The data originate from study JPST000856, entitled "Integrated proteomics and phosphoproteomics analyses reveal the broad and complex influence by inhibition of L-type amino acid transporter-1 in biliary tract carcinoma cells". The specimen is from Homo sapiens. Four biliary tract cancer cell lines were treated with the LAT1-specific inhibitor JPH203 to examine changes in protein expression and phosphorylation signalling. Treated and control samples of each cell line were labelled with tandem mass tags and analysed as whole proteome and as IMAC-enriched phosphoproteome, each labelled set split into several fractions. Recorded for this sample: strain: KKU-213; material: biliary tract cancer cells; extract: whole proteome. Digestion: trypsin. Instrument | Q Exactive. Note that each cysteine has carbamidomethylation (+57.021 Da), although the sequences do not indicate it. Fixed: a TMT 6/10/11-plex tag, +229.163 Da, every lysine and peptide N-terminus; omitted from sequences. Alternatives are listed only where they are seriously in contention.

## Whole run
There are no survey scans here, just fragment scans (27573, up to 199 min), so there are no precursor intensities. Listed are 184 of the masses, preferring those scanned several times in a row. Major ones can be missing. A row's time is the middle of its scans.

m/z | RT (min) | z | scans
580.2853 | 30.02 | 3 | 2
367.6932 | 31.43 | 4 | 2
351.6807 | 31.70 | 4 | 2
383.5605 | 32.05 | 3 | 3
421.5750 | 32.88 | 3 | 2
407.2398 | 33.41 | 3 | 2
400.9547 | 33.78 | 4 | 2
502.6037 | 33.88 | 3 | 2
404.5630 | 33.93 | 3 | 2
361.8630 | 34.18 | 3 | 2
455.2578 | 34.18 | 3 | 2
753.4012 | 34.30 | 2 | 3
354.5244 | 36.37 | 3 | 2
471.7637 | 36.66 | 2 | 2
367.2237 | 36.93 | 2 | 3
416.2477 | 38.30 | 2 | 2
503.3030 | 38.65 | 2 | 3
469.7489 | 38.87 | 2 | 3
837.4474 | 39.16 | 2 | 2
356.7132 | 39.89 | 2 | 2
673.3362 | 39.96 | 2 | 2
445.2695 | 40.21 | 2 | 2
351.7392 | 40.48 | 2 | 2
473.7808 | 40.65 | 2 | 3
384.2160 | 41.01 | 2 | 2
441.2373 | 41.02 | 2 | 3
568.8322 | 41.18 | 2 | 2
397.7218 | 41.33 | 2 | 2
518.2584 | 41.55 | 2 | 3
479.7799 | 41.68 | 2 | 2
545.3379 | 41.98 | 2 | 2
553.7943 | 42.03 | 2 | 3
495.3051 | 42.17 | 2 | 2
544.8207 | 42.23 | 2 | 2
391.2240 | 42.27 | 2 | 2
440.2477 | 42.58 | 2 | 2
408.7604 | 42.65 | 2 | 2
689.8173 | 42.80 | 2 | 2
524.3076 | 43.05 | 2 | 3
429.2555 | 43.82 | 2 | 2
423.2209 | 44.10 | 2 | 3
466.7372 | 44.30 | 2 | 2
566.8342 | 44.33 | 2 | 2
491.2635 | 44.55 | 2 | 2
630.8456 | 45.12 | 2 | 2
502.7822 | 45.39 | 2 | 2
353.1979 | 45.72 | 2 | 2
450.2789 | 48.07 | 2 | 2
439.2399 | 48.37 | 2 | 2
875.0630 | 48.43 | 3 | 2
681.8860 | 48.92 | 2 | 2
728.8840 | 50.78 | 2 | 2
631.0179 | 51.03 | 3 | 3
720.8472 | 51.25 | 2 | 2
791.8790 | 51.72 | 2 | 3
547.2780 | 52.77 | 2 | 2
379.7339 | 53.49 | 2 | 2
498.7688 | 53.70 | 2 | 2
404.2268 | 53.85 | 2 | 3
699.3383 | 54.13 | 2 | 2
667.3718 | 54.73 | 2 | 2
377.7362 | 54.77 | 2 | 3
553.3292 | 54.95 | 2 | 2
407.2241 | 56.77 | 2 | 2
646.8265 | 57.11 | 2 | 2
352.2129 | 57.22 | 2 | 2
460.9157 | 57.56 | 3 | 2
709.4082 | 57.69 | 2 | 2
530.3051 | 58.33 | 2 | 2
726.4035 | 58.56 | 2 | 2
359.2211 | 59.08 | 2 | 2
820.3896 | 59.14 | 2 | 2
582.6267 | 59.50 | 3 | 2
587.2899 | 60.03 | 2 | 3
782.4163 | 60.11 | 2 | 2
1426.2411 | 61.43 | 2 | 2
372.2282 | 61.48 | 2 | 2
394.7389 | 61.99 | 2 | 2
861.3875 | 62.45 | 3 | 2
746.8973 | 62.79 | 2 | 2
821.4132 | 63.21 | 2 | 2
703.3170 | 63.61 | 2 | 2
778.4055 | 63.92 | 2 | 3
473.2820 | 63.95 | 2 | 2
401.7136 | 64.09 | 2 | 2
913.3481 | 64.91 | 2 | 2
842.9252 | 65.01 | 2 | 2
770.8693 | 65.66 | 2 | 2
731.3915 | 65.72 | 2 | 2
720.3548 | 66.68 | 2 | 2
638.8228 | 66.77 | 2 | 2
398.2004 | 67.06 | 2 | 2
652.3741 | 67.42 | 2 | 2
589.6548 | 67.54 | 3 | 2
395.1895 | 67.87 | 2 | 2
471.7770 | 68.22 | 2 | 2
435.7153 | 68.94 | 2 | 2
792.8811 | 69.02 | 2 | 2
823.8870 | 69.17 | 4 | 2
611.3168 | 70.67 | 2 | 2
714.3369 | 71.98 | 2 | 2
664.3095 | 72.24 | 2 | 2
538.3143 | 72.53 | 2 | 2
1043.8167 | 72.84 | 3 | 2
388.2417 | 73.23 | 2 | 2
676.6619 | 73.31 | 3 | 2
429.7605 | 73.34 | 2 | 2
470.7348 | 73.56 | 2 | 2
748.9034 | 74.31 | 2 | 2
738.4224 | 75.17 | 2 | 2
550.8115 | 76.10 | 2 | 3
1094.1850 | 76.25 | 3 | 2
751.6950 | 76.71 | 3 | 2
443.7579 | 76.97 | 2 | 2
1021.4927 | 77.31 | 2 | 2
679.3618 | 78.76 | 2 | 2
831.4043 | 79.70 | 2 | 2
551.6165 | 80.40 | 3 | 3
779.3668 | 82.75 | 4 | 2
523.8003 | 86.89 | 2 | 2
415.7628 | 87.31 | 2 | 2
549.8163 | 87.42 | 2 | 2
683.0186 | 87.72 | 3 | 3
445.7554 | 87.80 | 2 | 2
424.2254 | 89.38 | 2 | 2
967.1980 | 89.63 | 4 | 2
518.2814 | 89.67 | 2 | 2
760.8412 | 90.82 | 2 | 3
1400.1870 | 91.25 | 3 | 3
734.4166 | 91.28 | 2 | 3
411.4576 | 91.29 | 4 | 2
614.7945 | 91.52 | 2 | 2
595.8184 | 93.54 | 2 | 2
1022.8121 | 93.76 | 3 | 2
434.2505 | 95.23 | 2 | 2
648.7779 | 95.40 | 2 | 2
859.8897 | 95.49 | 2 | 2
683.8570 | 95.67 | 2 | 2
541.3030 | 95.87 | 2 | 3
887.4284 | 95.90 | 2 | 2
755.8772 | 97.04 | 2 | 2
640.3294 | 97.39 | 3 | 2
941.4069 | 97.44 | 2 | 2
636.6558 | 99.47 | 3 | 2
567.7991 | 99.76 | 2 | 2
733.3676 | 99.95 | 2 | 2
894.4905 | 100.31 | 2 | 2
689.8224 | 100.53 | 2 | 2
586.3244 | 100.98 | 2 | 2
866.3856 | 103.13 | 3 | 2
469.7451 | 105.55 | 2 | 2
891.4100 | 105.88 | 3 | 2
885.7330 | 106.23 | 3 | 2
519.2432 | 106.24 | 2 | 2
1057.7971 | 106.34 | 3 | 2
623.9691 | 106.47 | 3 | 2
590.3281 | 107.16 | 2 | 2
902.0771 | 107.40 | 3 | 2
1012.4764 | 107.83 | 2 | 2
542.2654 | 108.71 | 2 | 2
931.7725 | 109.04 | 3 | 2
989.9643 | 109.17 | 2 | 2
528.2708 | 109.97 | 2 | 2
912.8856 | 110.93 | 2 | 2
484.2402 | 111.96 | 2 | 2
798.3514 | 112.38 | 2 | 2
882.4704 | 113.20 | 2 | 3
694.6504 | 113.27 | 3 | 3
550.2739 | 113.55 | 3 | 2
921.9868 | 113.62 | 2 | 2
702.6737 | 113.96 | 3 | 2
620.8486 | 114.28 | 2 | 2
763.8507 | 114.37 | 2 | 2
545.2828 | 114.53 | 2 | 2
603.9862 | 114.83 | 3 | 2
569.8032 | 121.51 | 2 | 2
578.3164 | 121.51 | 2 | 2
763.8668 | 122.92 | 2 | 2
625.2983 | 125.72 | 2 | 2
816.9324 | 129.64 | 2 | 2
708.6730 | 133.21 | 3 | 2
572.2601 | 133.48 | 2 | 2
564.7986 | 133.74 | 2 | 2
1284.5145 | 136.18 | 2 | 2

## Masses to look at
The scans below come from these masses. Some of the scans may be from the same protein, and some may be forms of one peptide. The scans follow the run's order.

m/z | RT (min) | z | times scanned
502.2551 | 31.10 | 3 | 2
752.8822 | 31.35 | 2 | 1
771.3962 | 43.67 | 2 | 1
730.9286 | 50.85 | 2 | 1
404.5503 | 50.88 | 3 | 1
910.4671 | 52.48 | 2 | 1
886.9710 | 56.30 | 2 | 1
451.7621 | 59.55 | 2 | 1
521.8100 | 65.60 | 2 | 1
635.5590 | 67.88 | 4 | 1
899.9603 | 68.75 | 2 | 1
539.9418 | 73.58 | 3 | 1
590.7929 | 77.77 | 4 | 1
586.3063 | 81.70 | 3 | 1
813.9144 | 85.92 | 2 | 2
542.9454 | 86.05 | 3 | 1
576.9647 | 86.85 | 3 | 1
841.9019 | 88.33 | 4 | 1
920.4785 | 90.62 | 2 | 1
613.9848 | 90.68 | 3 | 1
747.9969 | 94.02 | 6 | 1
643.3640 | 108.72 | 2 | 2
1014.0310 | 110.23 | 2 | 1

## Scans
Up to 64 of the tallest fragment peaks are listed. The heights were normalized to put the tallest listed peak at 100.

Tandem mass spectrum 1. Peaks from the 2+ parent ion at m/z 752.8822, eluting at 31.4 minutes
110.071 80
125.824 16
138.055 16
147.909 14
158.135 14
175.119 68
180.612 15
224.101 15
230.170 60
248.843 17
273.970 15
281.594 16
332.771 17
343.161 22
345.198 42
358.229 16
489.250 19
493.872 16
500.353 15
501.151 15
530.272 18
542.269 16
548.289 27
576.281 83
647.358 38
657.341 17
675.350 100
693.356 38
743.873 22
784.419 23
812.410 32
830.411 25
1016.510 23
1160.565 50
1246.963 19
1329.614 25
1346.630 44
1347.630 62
ID: DGSSVHSTTASAR [99%]
Labelled peaks: 675.350 is b5, 576.281 is b4, 110.071 is imm(H), 175.119 is y1, 230.170 is cleaved tag, 1160.565 is y12, 345.198 is b1, 647.358 is a5, 693.356 is y7, 812.410 is b6, 548.289 is a4, 830.411 is y8, 1016.510 is y10, 784.419 is a6, 743.873 is parent-H2O++, 489.250 is b3, 657.341 is b5-H2O, 542.269 is b9-H2O++

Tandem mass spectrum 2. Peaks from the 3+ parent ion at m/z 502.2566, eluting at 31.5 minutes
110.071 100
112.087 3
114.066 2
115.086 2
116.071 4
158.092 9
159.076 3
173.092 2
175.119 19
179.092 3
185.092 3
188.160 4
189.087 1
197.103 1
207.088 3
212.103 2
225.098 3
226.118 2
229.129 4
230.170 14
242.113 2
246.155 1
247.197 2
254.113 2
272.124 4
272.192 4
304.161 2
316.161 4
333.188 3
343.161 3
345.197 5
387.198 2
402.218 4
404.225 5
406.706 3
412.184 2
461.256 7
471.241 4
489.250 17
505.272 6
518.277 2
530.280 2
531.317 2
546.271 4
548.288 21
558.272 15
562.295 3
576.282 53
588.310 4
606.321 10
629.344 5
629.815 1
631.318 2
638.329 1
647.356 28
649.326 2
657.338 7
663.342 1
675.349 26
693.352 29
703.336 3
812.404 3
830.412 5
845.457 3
Same neutral mass as scan 1, at another charge and at about the same time. The peaks in common include that scan's b1, b3, b4, b5, b6, y1, y7 and y8.
ID: DGSSVHSTTASAR [99%]
Labelled peaks: 110.071 is imm(H), 576.282 is b4, 693.352 is y7, 647.356 is a5, 675.349 is b5, 548.288 is a4, 175.119 is y1, 489.250 is b3, 558.272 is b4-H2O, 230.170 is cleaved tag, 606.321 is y6, 158.092 is y1-NH3, 657.338 is b5-H2O, 461.256 is a3, 505.272 is y5, 404.225 is y4, 345.197 is b1, 830.412 is y8, 316.161 is y3-NH3, 402.218 is b2, 229.129 is y2-NH3, 471.241 is b3-H2O, 588.310 is y6-H2O, 112.087 is imm(R-NH3), 159.076 is internal AS, 225.098 is internal HS, 207.088 is internal HS-H2O, 406.706 is b6++, 333.188 is y3, 812.404 is b6, 387.198 is y4-NH3, 173.092 is internal TA, 246.155 is y2, 197.103 is internal HS-CO, 189.087 is internal ST

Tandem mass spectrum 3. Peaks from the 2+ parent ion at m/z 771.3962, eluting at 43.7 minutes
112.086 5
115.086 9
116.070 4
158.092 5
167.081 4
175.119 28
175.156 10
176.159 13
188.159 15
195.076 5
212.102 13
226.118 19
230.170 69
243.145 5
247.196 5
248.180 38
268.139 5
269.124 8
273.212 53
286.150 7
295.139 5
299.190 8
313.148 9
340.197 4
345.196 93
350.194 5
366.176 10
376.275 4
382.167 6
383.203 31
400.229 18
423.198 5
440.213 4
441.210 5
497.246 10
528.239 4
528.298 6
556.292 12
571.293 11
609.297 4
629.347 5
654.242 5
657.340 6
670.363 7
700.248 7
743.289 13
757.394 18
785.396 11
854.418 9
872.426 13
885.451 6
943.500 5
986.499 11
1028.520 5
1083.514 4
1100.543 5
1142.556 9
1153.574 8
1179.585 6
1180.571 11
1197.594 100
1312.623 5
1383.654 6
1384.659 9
ID: DPNTQSVGNPQR [99%]
Labelled peaks: 1197.594 is y11, 345.196 is b1, 230.170 is cleaved tag, 383.203 is y3-NH3, 175.119 is y1, 226.118 is internal PQ, 757.394 is y7, 400.229 is y3, 872.426 is b6, 212.102 is internal PN, 556.292 is b3, 571.293 is y5, 986.499 is y9, 785.396 is b5, 1180.571 is y11-NH3, 497.246 is y4-NH3, 854.418 is b6-H2O, 1142.556 is b9, 313.148 is internal PNT, 269.124 is internal GNP, 286.150 is y2-NH3, 670.363 is y6, 657.340 is b4, 528.298 is a3, 1179.585 is y11-H2O, 885.451 is y8, 1100.543 is y10, 1028.520 is b8, 112.086 is imm(R-NH3), 158.092 is y1-NH3, 441.210 is internal PNTQ, 629.347 is a4, 295.139 is internal PNT-H2O, 528.239 is internal PNTQS, 1083.514 is y10-NH3

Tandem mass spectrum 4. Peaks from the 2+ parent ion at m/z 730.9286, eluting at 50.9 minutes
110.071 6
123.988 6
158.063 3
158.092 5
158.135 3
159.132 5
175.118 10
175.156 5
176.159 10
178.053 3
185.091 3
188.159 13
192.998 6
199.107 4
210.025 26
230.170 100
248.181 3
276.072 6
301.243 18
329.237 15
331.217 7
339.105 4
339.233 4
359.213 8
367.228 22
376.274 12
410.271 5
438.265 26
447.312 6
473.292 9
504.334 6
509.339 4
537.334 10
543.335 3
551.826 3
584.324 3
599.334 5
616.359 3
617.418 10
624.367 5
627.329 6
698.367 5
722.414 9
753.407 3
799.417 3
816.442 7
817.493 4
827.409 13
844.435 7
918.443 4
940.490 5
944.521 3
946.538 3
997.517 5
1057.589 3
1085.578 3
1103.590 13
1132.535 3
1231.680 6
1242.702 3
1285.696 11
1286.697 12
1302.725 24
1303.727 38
ID: EREAELGAK [99%]
Labelled peaks: 230.170 is cleaved tag, 827.409 is b5-NH3, 376.274 is y1, 617.418 is y4, 722.414 is parent-NH3++, 359.213 is b1, 816.442 is a5, 331.217 is a1, 844.435 is b5, 447.312 is y2, 627.329 is b3-NH3, 504.334 is y3, 940.490 is b6-NH3, 997.517 is b7-NH3, 698.367 is b4-NH3, 817.493 is y6, 616.359 is a3, 1085.578 is b8, 1057.589 is a8, 946.538 is y7, 551.826 is y8++

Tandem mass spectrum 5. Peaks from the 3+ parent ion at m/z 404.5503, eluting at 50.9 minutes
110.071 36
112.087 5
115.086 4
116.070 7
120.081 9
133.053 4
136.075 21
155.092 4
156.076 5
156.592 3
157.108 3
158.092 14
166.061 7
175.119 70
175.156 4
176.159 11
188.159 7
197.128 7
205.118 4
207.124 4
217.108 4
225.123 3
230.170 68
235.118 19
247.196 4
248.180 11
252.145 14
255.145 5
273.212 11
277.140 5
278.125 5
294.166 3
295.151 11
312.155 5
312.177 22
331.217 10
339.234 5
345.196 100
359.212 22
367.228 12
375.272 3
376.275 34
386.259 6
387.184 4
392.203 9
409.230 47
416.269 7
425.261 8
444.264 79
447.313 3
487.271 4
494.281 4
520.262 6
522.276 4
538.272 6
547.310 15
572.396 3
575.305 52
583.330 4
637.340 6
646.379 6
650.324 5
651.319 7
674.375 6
ID: N(+0.98)VMVEPHR [99%]
Labelled peaks: 345.196 is b1, 444.264 is b2, 175.119 is y1, 230.170 is cleaved tag, 575.305 is b3, 409.230 is y3, 110.071 is imm(H), 312.177 is y2, 235.118 is internal PH, 547.310 is a3, 158.092 is y1-NH3, 295.151 is y2-NH3, 392.203 is y3-NH3, 416.269 is a2, 674.375 is b4, 646.379 is a4, 637.340 is y5, 538.272 is y4, 520.262 is y4-H2O, 112.087 is imm(R-NH3), 205.118 is y3++, 207.124 is internal PH-CO, 157.108 is y1-H2O, 156.592 is y2++, 294.166 is y2-H2O

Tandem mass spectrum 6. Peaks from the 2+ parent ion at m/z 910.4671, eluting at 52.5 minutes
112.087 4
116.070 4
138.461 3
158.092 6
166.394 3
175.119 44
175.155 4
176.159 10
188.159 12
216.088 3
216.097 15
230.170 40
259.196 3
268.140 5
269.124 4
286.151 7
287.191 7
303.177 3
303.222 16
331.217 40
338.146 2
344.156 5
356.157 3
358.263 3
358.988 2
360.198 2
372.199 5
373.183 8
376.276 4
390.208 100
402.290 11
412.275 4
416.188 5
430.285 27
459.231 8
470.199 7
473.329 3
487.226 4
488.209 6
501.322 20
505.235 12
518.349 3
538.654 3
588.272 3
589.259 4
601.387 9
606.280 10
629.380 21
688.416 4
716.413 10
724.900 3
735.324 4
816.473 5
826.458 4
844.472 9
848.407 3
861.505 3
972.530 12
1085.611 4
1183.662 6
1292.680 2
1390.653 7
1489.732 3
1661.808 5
ID: TVAQSQQLETN(+0.98)SQR [99%]
Labelled peaks: 390.208 is y3, 175.119 is y1, 230.170 is cleaved tag, 331.217 is b1, 430.285 is b2, 629.380 is b4, 501.322 is b3, 303.222 is a1, 216.097 is internal QS, 972.530 is b7, 505.235 is y4, 402.290 is a2, 606.280 is y5, 716.413 is b5, 844.472 is b6, 601.387 is a4, 373.183 is y3-NH3, 286.151 is y2-NH3, 1390.653 is y12, 158.092 is y1-NH3, 488.209 is y4-NH3, 372.199 is y3-H2O, 344.156 is internal QSQ, 816.473 is a6, 1085.611 is b8, 487.226 is y4-H2O, 112.087 is imm(R-NH3), 688.416 is a5, 735.324 is y6, 589.259 is y5-NH3, 826.458 is b6-H2O, 412.275 is b2-H2O, 473.329 is a3, 303.177 is y2, 848.407 is y7, 588.272 is y5-H2O, 1489.732 is y13

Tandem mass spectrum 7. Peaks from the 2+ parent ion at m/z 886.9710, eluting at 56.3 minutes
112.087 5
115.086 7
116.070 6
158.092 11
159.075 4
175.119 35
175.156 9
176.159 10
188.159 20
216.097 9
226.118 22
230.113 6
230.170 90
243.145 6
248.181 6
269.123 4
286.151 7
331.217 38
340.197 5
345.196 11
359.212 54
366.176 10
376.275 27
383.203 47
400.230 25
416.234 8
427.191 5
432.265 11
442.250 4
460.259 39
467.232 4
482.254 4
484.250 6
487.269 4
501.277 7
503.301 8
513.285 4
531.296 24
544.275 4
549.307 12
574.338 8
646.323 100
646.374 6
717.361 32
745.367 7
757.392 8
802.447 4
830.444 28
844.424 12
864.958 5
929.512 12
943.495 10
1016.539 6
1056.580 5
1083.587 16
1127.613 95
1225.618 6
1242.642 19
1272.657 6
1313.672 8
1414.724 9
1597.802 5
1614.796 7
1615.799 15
ID: ETAN(+0.98)AIVSQQTPQR [99%]
Labelled peaks: 646.323 is b4, 1127.613 is y10, 230.170 is cleaved tag, 359.212 is b1, 383.203 is y3-NH3, 460.259 is b2, 331.217 is a1, 175.119 is y1, 717.361 is b5, 830.444 is b6, 400.230 is y3, 531.296 is b3, 226.118 is internal PQ, 1242.642 is y11, 929.512 is b7, 844.424 is y7, 432.265 is a2, 158.092 is y1-NH3, 943.495 is y8, 216.097 is internal SQ, 1414.724 is y13, 757.392 is y6, 503.301 is a3, 1313.672 is y12, 286.151 is y2-NH3, 501.277 is y4, 230.113 is internal QT, 1016.539 is b8, 484.250 is y4-NH3, 1225.618 is y11-NH3, 1272.657 is b10, 112.087 is imm(R-NH3), 1056.580 is y9, 802.447 is a6, 513.285 is b3-H2O, 442.250 is b2-H2O

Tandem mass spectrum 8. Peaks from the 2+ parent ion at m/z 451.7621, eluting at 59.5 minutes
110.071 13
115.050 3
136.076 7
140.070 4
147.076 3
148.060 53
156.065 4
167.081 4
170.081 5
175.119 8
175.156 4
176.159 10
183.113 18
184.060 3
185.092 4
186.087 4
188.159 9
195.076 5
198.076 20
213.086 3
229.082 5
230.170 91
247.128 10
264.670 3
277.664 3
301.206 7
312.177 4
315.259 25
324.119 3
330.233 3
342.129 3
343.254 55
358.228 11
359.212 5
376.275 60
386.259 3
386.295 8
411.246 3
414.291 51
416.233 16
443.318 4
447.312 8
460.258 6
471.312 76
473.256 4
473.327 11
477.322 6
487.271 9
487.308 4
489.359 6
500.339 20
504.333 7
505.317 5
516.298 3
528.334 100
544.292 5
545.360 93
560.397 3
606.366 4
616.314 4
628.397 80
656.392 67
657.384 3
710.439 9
ID: LAGGQVE [99%]
Labelled peaks: 528.334 is b4, 230.170 is cleaved tag, 628.397 is a5, 471.312 is b3, 656.392 is b5, 343.254 is b1, 148.060 is y1, 414.291 is b2, 315.259 is a1, 500.339 is a4, 247.128 is y2, 386.295 is a2, 186.087 is internal GQ, 443.318 is a3, 115.050 is internal GG

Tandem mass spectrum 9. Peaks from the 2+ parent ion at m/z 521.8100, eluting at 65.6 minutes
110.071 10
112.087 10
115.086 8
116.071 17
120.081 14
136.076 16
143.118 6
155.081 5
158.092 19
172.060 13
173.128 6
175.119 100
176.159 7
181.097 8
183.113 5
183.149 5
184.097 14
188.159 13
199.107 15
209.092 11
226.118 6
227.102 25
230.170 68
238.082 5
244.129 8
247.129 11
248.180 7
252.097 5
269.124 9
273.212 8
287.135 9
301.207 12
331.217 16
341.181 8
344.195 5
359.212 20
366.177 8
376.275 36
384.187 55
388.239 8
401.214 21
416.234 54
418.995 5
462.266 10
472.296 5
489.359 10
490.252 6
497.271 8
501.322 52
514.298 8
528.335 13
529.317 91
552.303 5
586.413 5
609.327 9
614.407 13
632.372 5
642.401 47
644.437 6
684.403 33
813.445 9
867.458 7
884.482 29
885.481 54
ID: EGILPER [98%]
Labelled peaks: 175.119 is y1, 529.317 is b3, 230.170 is cleaved tag, 384.187 is y3-NH3, 416.234 is b2, 501.322 is a3, 642.401 is b4, 684.403 is y6, 227.102 is internal PE, 401.214 is y3, 359.212 is b1, 158.092 is y1-NH3, 331.217 is a1, 199.107 is internal PE-CO, 614.407 is a4, 209.092 is internal PE-H2O, 112.087 is imm(R-NH3), 287.135 is y2-NH3, 514.298 is y4, 388.239 is a2, 497.271 is y4-NH3

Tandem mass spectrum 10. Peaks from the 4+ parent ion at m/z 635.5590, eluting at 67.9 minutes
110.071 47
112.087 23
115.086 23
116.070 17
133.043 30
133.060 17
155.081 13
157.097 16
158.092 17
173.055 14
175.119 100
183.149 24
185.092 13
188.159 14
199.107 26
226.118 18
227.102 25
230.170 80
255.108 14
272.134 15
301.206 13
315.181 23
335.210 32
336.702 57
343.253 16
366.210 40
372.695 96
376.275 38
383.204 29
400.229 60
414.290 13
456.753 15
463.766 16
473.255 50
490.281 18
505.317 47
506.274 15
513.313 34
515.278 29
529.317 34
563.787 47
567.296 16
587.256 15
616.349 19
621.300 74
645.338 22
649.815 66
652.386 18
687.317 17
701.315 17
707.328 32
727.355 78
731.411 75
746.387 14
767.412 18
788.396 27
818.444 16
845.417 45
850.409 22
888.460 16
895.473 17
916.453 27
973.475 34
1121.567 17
ID: AGDRDPLGN(+0.98)DCPEQDRLPQR [98%]
Labelled peaks: 175.119 is y1, 372.695 is b5++, 230.170 is cleaved tag, 727.355 is b5-NH3, 621.300 is b10++, 649.815 is y10++, 400.229 is y3, 473.255 is b3, 563.787 is b9++, 513.313 is y4, 707.328 is y11++, 335.210 is y5++, 133.043 is imm(C(cam)), 383.204 is y3-NH3, 199.107 is internal PE-CO, 227.102 is internal PE, 112.087 is imm(R-NH3), 315.181 is b4++, 652.386 is y5-NH3, 226.118 is internal PQ, 767.412 is y6-NH3, 1121.567 is y9-NH3, 158.092 is y1-NH3, 701.315 is b11++, 895.473 is y7-NH3, 456.753 is y7++, 506.274 is b8++, 272.134 is internal DR, 173.055 is internal GD, 301.206 is b1

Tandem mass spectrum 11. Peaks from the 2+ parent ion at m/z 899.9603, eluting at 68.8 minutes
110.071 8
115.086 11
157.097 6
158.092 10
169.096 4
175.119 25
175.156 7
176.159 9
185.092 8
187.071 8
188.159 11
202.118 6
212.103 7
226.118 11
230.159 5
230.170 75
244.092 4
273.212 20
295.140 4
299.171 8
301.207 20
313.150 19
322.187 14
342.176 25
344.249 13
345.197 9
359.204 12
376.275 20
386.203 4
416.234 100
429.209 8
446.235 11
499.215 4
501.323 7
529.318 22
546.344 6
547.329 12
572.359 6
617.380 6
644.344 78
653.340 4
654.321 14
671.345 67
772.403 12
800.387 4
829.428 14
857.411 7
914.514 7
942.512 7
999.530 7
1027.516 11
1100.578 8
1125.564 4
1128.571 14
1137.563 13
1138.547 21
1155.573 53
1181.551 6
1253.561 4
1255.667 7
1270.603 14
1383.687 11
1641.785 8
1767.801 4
ID: ADLN(+0.98)QGIGEPQSPSR [99%]
Labelled peaks: 416.234 is b2, 644.344 is b4, 230.170 is cleaved tag, 671.345 is y6, 1155.573 is y11, 342.176 is y3-NH3, 175.119 is y1, 529.318 is b3, 1138.547 is y11-NH3, 273.212 is a1, 301.207 is b1, 313.150 is internal PQS, 1128.571 is b9, 1270.603 is y12, 654.321 is y6-NH3, 829.428 is b6, 1137.563 is y11-H2O, 772.403 is b5, 359.204 is y3, 226.118 is internal PQ, 1027.516 is y10, 446.235 is y4, 1383.687 is y13, 158.092 is y1-NH3, 187.071 is internal GE, 429.209 is y8++, 185.092 is internal SP, 1100.578 is a9, 299.171 is internal QGI, 501.323 is a3, 942.512 is b7, 999.530 is b8, 914.514 is a7, 857.411 is y8, 157.097 is internal SP-CO, 295.140 is internal PQS-H2O, 800.387 is y7, 653.340 is y6-H2O, 244.092 is internal N(+0.98)Q

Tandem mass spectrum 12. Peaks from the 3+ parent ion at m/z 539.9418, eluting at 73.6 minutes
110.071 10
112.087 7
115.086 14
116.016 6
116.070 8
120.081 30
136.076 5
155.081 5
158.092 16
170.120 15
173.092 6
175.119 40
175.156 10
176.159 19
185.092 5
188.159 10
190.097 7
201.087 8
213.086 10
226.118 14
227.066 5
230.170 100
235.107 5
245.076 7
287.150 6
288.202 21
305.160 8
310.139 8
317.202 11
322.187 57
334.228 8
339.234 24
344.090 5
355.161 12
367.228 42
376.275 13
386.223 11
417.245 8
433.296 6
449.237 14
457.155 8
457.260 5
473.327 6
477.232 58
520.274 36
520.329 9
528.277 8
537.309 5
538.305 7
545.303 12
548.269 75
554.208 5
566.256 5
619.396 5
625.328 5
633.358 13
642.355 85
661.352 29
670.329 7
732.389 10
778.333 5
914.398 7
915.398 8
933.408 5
ID: SCALAEDPQELR [99%]
Labelled peaks: 230.170 is cleaved tag, 642.355 is y5, 548.269 is b3, 477.232 is b2, 175.119 is y1, 520.274 is a3, 661.352 is b4, 288.202 is y2, 158.092 is y1-NH3, 449.237 is a2, 226.118 is internal PQ, 633.358 is a4, 545.303 is y4, 355.161 is internal PQE, 317.202 is b1, 213.086 is internal DP, 732.389 is b5, 528.277 is y4-NH3, 201.087 is internal AE, 417.245 is y3, 112.087 is imm(R-NH3), 245.076 is internal ED, 173.092 is internal AE-CO, 625.328 is y5-NH3, 227.066 is internal ED-H2O, 185.092 is internal DP-CO

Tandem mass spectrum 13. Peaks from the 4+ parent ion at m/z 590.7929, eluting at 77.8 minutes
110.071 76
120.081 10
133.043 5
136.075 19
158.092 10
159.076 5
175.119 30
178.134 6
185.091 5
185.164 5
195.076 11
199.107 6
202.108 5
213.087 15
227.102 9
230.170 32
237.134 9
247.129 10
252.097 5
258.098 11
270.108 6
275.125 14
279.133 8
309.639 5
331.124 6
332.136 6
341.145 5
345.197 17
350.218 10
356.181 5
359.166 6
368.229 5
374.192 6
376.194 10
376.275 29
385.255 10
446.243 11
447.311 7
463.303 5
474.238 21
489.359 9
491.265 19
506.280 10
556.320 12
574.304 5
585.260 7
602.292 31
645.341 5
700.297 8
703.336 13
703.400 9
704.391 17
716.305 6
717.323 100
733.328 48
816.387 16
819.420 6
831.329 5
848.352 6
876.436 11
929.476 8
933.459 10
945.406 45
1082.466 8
ID: DEQDVLLVHHPDMPENSR [99%]
Labelled peaks: 717.323 is b4, 110.071 is imm(H), 733.328 is y6, 945.406 is y8, 230.170 is cleaved tag, 602.292 is b3, 175.119 is y1, 474.238 is b2, 345.197 is b1, 816.387 is b5, 213.087 is internal PD, 275.125 is internal HH, 446.243 is a2, 376.194 is y3, 350.218 is internal LVH, 247.129 is internal HH-CO, 158.092 is y1-NH3, 227.102 is internal PE, 237.134 is internal VH, 1082.466 is y9, 929.476 is b6, 700.297 is b4-NH3, 848.352 is y7, 199.107 is internal PE-CO, 359.166 is y3-NH3, 374.192 is internal VHH, 716.305 is y6-NH3, 331.124 is internal ENS, 463.303 is internal LLVH, 341.145 is internal PEN, 574.304 is a3, 185.091 is internal PD-CO, 831.329 is y7-NH3

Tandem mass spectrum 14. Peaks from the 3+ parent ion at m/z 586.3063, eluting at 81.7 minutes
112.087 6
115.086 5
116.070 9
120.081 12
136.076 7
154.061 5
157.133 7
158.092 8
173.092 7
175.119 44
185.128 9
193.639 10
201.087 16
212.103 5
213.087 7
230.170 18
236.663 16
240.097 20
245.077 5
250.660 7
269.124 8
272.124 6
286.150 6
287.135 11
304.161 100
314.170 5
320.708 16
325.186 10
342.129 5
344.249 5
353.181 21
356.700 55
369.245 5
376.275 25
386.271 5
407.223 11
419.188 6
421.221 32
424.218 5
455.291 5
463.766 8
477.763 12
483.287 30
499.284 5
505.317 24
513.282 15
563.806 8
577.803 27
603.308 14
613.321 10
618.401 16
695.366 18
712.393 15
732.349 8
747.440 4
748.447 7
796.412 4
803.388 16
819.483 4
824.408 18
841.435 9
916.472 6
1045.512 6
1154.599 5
ID: RNPDELAEALDER [99%]
Labelled peaks: 304.161 is y2, 356.700 is b4++, 175.119 is y1, 421.221 is b5++, 483.287 is b2-NH3, 577.803 is b8++, 824.408 is b5-NH3, 695.366 is b4-NH3, 230.170 is cleaved tag, 201.087 is internal AE, 803.388 is y7, 712.393 is b4, 513.282 is b7++, 603.308 is y5, 477.763 is b6++, 287.135 is y2-NH3, 193.639 is b1++, 613.321 is b9++, 841.435 is b5, 185.128 is internal LA, 158.092 is y1-NH3, 732.349 is y6, 157.133 is internal LA-CO, 213.087 is internal PD, 173.092 is internal AE-CO, 250.660 is b2++, 272.124 is internal AEA, 1045.512 is y9, 286.150 is y2-H2O, 916.472 is y8, 112.087 is imm(R-NH3), 419.188 is y3, 314.170 is internal ELA, 245.077 is internal DE, 212.103 is internal NP, 342.129 is internal PDE, 1154.599 is b8, 386.271 is b1

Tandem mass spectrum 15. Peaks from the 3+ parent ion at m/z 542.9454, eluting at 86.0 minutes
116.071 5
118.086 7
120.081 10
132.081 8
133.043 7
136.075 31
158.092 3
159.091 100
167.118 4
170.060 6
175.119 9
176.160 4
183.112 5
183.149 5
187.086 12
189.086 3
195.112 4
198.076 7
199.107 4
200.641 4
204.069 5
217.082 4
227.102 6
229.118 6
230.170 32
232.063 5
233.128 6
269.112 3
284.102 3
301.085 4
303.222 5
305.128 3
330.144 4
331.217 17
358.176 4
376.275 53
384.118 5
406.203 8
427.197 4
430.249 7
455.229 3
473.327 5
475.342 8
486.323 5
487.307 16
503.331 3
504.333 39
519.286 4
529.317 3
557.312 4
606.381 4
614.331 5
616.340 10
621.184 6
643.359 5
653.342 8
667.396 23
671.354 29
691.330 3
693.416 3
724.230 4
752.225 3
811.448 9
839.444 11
ID: TPEGGPAPPPYSEV [99%]
Labelled peaks: 230.170 is cleaved tag, 136.075 is imm(Y), 671.354 is b5, 331.217 is b1, 839.444 is b7, 811.448 is a7, 653.342 is b5-H2O, 118.086 is y1, 229.118 is y2-H2O, 614.331 is b4, 643.359 is a5, 303.222 is a1, 358.176 is internal PPY, 557.312 is b3, 529.317 is a3, 455.229 is internal PPPY, 691.330 is y6

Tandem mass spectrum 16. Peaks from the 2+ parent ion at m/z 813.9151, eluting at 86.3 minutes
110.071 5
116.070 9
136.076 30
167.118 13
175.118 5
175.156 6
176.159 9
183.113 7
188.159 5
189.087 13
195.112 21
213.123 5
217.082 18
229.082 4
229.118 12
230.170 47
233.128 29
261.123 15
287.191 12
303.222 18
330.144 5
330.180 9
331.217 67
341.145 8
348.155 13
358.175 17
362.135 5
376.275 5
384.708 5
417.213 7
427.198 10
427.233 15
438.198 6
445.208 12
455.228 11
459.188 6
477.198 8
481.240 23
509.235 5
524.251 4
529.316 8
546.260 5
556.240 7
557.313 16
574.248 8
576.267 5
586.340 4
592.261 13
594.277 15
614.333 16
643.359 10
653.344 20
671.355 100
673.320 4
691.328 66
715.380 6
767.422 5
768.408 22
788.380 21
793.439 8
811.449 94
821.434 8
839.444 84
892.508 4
Same neutral mass as scan 15, in a different charge state and at about the same time. Shared peaks include that scan's b1, b3, b4, b5, b7 and y6.
ID: TPEGGPAPPPYSEV [99%]
Labelled peaks: 671.355 is b5, 811.449 is a7, 839.444 is b7, 331.217 is b1, 691.328 is y6, 230.170 is cleaved tag, 136.076 is imm(Y), 233.128 is internal PY-CO, 768.408 is b6, 195.112 is internal PP, 788.380 is y7, 653.344 is b5-H2O, 303.222 is a1, 217.082 is internal SE, 358.175 is internal PPY, 614.333 is b4, 557.313 is b3, 594.277 is y5, 261.123 is internal PY, 348.155 is internal PYS, 167.118 is internal PP-CO, 189.087 is internal SE-CO, 445.208 is internal PPYS, 229.118 is y2-H2O, 455.228 is internal PPPY, 643.359 is a5, 574.248 is internal PPYSE, 341.145 is internal PEGG, 821.434 is b7-H2O, 477.198 is internal PYSE, 529.316 is a3, 438.198 is internal PEGGP, 330.144 is internal PYS-H2O, 509.235 is internal PEGGPA, 576.267 is y5-H2O, 673.320 is y6-H2O, 586.340 is a4

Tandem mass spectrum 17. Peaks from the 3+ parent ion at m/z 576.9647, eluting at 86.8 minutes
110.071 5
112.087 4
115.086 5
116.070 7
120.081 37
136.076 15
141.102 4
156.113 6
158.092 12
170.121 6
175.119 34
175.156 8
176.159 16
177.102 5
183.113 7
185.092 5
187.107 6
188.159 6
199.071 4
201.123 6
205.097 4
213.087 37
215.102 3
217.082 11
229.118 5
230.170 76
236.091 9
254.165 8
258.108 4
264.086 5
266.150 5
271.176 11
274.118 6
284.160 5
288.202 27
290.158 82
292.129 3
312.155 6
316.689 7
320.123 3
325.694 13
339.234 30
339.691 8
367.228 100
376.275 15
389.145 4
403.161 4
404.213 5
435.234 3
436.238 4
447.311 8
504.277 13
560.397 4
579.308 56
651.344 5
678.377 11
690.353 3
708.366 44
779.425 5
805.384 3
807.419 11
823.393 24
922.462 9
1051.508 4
ID: HPDVEVDGFSELR [99%]
Labelled peaks: 367.228 is b1, 290.158 is b3++, 230.170 is cleaved tag, 579.308 is b3, 708.366 is y6, 213.087 is internal PD, 120.081 is imm(F), 175.119 is y1, 339.234 is a1, 288.202 is y2, 823.393 is y7, 504.277 is y4, 158.092 is y1-NH3, 271.176 is y2-NH3, 807.419 is b5, 678.377 is b4, 217.082 is internal SE, 922.462 is y8, 339.691 is b4++, 187.107 is internal DV-CO, 312.155 is internal PDV, 201.123 is internal VE-CO, 274.118 is internal GFS-H2O, 110.071 is imm(H), 404.213 is b5++, 185.092 is internal PD-CO, 177.102 is internal GF-CO, 779.425 is a5, 651.344 is y5, 229.118 is internal VE, 199.071 is internal SE-H2O, 112.087 is imm(R-NH3), 1051.508 is y9, 205.097 is internal GF, 215.102 is internal DV, 690.353 is y6-H2O, 320.123 is internal DGF, 805.384 is y7-H2O, 292.129 is internal GFS

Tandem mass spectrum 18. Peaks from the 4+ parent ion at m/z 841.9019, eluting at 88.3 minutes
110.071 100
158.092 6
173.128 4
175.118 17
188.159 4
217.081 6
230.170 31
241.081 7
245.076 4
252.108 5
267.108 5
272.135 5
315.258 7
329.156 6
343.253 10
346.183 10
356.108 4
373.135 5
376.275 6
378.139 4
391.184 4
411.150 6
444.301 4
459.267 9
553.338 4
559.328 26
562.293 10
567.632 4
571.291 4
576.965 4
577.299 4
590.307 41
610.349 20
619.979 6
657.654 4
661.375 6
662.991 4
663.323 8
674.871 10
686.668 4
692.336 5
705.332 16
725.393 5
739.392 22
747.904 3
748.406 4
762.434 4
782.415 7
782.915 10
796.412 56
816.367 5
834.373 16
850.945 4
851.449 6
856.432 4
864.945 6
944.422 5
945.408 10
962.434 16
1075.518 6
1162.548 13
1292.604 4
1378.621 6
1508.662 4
ID: LTDTSKDEENHEESESLQEDMLGNR [99%]
Labelled peaks: 110.071 is imm(H), 796.412 is b10++, 590.307 is y5, 230.170 is cleaved tag, 559.328 is b3, 739.392 is b9++, 610.349 is b7++, 175.118 is y1, 705.332 is y6, 834.373 is y7, 962.434 is y8, 1162.548 is y10, 346.183 is y3, 674.871 is b8++, 945.408 is y8-NH3, 343.253 is b1, 459.267 is y4, 663.323 is b13+++ 13C, 315.258 is a1, 864.945 is b11++, 217.081 is internal TD, 661.375 is internal DTSK, 1075.518 is y9, 619.979 is b12+++, 1378.621 is y12, 329.156 is y3-NH3, 158.092 is y1-NH3, 373.135 is internal EEN, 272.135 is y2-NH3, 252.108 is internal NH, 816.367 is y7-H2O, 267.108 is internal HE, 577.299 is b11+++ 13C, 444.301 is b2, 856.432 is b11-NH3++, 576.965 is b11+++, 662.991 is b13+++, 245.076 is internal DE

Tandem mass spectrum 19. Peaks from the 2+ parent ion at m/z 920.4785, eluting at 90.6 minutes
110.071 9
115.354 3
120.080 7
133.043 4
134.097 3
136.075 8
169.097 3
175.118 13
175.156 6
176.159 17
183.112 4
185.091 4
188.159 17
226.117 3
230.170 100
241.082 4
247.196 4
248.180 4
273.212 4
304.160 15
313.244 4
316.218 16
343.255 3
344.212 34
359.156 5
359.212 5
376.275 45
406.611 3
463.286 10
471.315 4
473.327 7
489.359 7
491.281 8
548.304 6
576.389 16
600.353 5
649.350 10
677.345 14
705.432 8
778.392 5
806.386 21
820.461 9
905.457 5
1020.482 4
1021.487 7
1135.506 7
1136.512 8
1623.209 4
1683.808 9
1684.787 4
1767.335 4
ID: NFGEEVDDESLK [90%]
Labelled peaks: 230.170 is cleaved tag, 376.275 is y1, 344.212 is b1, 806.386 is b5, 576.389 is y3, 316.218 is a1, 677.345 is b4, 463.286 is a2, 649.350 is a4, 820.461 is y5, 491.281 is b2, 1136.512 is b8 13C, 705.432 is y4, 489.359 is y2, 1135.506 is b8, 120.080 is imm(F), 548.304 is b3, 778.392 is a5, 905.457 is b6, 1020.482 is b7

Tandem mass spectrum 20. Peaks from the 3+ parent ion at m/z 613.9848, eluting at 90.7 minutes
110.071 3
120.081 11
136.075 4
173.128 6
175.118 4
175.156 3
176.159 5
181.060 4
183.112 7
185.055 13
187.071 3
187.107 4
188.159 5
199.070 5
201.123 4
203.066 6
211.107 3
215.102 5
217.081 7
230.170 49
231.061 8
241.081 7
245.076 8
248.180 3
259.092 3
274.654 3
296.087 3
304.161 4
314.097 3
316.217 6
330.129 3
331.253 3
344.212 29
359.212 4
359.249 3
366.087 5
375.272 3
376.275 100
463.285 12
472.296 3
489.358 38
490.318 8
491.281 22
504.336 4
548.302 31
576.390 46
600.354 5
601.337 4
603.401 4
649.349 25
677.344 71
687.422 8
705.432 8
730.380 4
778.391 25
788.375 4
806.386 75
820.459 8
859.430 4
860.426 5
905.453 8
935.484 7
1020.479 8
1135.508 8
Same neutral mass as scan 19, in a different charge state and at about the same time. Shared peaks include scan 19's b6, b7, b8, y1, y2, y3, y4 and y5.
ID: NFGEEVDDESLK [99%]
Labelled peaks: 376.275 is y1, 806.386 is b5, 677.344 is b4, 230.170 is cleaved tag, 576.390 is y3, 489.358 is y2, 548.302 is b3, 344.212 is b1, 778.391 is a5, 649.349 is a4, 491.281 is b2, 463.285 is a2, 120.081 is imm(F), 1020.479 is b7, 1135.508 is b8, 231.061 is internal DD, 705.432 is y4, 687.422 is y4-H2O, 820.459 is y5, 245.076 is internal DE, 905.453 is b6, 935.484 is y6, 217.081 is internal ES, 183.112 is internal SL-H2O, 241.081 is internal EE-H2O, 173.128 is internal SL-CO, 203.066 is internal DD-CO, 316.217 is a1, 215.102 is internal VD, 199.070 is internal ES-H2O, 201.123 is internal SL, 187.107 is internal VD-CO, 788.375 is b5-H2O, 259.092 is internal EE, 187.071 is internal GE, 359.249 is y1-NH3, 330.129 is internal VDD

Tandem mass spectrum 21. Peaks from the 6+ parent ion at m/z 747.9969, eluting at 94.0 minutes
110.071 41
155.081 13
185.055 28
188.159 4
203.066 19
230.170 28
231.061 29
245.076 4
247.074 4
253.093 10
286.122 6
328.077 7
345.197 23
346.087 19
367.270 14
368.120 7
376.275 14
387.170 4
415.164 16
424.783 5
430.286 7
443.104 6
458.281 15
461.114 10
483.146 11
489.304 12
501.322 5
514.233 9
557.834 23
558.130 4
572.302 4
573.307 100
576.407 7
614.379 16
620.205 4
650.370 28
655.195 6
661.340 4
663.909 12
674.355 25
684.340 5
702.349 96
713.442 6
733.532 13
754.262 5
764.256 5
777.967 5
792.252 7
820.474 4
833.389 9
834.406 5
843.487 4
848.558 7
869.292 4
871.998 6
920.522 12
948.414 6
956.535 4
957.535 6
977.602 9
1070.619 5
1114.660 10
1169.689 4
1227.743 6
ID: DLDEMDDDDDDDDVGDHDDDHPGMEVVLHEDKK [99%]
Labelled peaks: 573.307 is b3, 702.349 is b4, 110.071 is imm(H), 231.061 is internal DD, 230.170 is cleaved tag, 674.355 is a4, 345.197 is b1, 557.834 is y5++, 346.087 is internal DDD, 203.066 is internal DD-CO, 415.164 is internal PGME, 614.379 is y6++, 458.281 is b2, 367.270 is y2++, 376.275 is y1, 155.081 is internal PG, 733.532 is y2, 663.909 is y7++, 920.522 is y12++, 489.304 is y4++, 483.146 is internal DHDD, 253.093 is internal DH, 461.114 is internal DDDD, 1114.660 is y5, 833.389 is b5, 977.602 is y4, 514.233 is internal PGMEV, 368.120 is internal DHD, 848.558 is y3, 430.286 is a2, 713.442 is y8++, 948.414 is b6, 286.122 is internal PGM, 1227.743 is y6, 871.998 is y11++, 777.967 is y9++, 424.783 is y3++, 684.340 is b4-H2O, 247.074 is internal MD, 245.076 is internal DE, 843.487 is y10++

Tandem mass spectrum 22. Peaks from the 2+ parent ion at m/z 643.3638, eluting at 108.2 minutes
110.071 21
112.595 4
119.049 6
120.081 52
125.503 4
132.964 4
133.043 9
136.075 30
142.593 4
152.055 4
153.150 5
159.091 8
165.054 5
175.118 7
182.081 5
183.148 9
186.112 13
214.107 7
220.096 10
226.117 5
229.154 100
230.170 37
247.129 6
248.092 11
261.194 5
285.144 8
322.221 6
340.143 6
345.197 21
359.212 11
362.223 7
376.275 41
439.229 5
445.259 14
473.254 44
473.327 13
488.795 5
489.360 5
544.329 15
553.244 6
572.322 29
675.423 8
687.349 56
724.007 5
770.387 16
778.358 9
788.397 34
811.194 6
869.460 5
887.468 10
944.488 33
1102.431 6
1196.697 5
ID: DQVN(+0.98)TVGIPI [99%]
Labelled peaks: 229.154 is y2, 687.349 is b4, 473.254 is b2, 230.170 is cleaved tag, 788.397 is b5, 944.488 is b7, 572.322 is b3, 345.197 is b1, 770.387 is b5-H2O, 544.329 is a3, 445.259 is a2, 887.468 is b6, 869.460 is b6-H2O

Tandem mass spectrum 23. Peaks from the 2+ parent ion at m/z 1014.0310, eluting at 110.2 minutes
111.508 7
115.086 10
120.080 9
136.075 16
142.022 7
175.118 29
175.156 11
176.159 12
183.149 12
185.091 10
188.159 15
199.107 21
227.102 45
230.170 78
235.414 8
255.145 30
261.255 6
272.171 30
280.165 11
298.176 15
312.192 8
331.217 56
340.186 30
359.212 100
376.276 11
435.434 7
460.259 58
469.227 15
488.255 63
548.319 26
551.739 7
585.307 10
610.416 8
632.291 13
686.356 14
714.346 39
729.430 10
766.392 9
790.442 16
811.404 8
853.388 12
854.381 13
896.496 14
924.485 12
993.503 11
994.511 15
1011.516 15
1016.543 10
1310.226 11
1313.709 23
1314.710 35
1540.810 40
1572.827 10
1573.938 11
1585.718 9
ID: EEPEPLSPELEYIPR [99%]
Labelled peaks: 359.212 is b1, 230.170 is cleaved tag, 488.255 is b2, 460.259 is a2, 331.217 is a1, 227.102 is internal EP, 714.346 is b4, 1314.710 is y11 13C, 255.145 is y2-NH3, 272.171 is y2, 340.186 is internal EPL, 175.118 is y1, 548.319 is y4, 1313.709 is y11, 199.107 is internal EP-CO, 136.075 is imm(Y), 790.442 is y6, 1011.516 is b7, 469.227 is internal PELE, 298.176 is internal PLS, 896.496 is a6, 686.356 is a4, 632.291 is internal PELEY, 924.485 is b6, 280.165 is internal PLS-H2O, 993.503 is b7-H2O, 585.307 is b3, 1016.543 is y8, 185.091 is internal SP, 811.404 is b5

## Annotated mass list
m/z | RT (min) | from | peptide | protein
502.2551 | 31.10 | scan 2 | DGSSVHSTTASAR | IRF2BPL
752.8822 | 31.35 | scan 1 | DGSSVHSTTASAR | IRF2BPL
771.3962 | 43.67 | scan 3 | DPNTQSVGNPQR | ERAL1
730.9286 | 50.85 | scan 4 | EREAELGAK | PABPC4
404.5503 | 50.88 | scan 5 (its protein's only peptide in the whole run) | N(+0.98)VMVEPHR | FBL (rests on one peptide)
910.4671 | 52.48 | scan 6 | TVAQSQQLETN(+0.98)SQR | RFC3
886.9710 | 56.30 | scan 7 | ETAN(+0.98)AIVSQQTPQR | RFC3
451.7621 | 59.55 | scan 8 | LAGGQVE | ENSA
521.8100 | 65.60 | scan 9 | EGILPER | ENSA
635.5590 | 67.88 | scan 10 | AGDRDPLGN(+0.98)DCPEQDRLPQR | UBIAD1
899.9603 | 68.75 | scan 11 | ADLN(+0.98)QGIGEPQSPSR | EFHD2
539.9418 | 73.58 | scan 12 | SCALAEDPQELR | CCAR1
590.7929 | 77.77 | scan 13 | DEQDVLLVHHPDMPENSR | ERAL1
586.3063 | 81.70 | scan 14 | RNPDELAEALDER | GIPC1
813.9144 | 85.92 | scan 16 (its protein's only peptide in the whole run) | TPEGGPAPPPYSEV | LAPTM5 (rests on one peptide)
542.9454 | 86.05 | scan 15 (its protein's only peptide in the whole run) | TPEGGPAPPPYSEV | LAPTM5 (rests on one peptide)
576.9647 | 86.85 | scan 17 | HPDVEVDGFSELR | PARP1
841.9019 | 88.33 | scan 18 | LTDTSKDEENHEESESLQEDMLGNR | CCAR1
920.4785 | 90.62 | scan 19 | NFGEEVDDESLK | PABPC4
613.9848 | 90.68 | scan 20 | NFGEEVDDESLK | PABPC4
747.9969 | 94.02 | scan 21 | DLDEMDDDDDDDDVGDHDDDHPGMEVVLHEDKK | EFTUD2
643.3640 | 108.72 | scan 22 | DQVN(+0.98)TVGIPI | EPHA2
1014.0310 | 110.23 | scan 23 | EEPEPLSPELEYIPR | PNKD (or a close relative)

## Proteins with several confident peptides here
- Scans 3 and 13: 2 peptides of GTPase Era, mitochondrial (ERAL1, O75616). These scans cover residues 95-112 and 285-296 of its 437 residues.
- Scans 4, 19 and 20: 2 peptides of Polyadenylate-binding protein 4 (PABPC4, Q13310). These scans cover residues 178-186 and 197-208 of its 644 residues.
- Scans 6 and 7: 2 peptides of Replication factor C subunit 3 (RFC3, P40938). These scans cover residues 114-127 and 257-270 of its 356 residues.
- Scans 8 and 9: 2 peptides of Alpha-endosulfine (ENSA, O43768). These scans cover residues 25-31 and 115-121 of its 121 residues.
- Scans 12 and 18: 2 peptides of Cell division cycle and apoptosis regulator protein 1 (CCAR1, Q8IX12). These scans cover residues 464-475 and 979-1003 of its 1150 residues.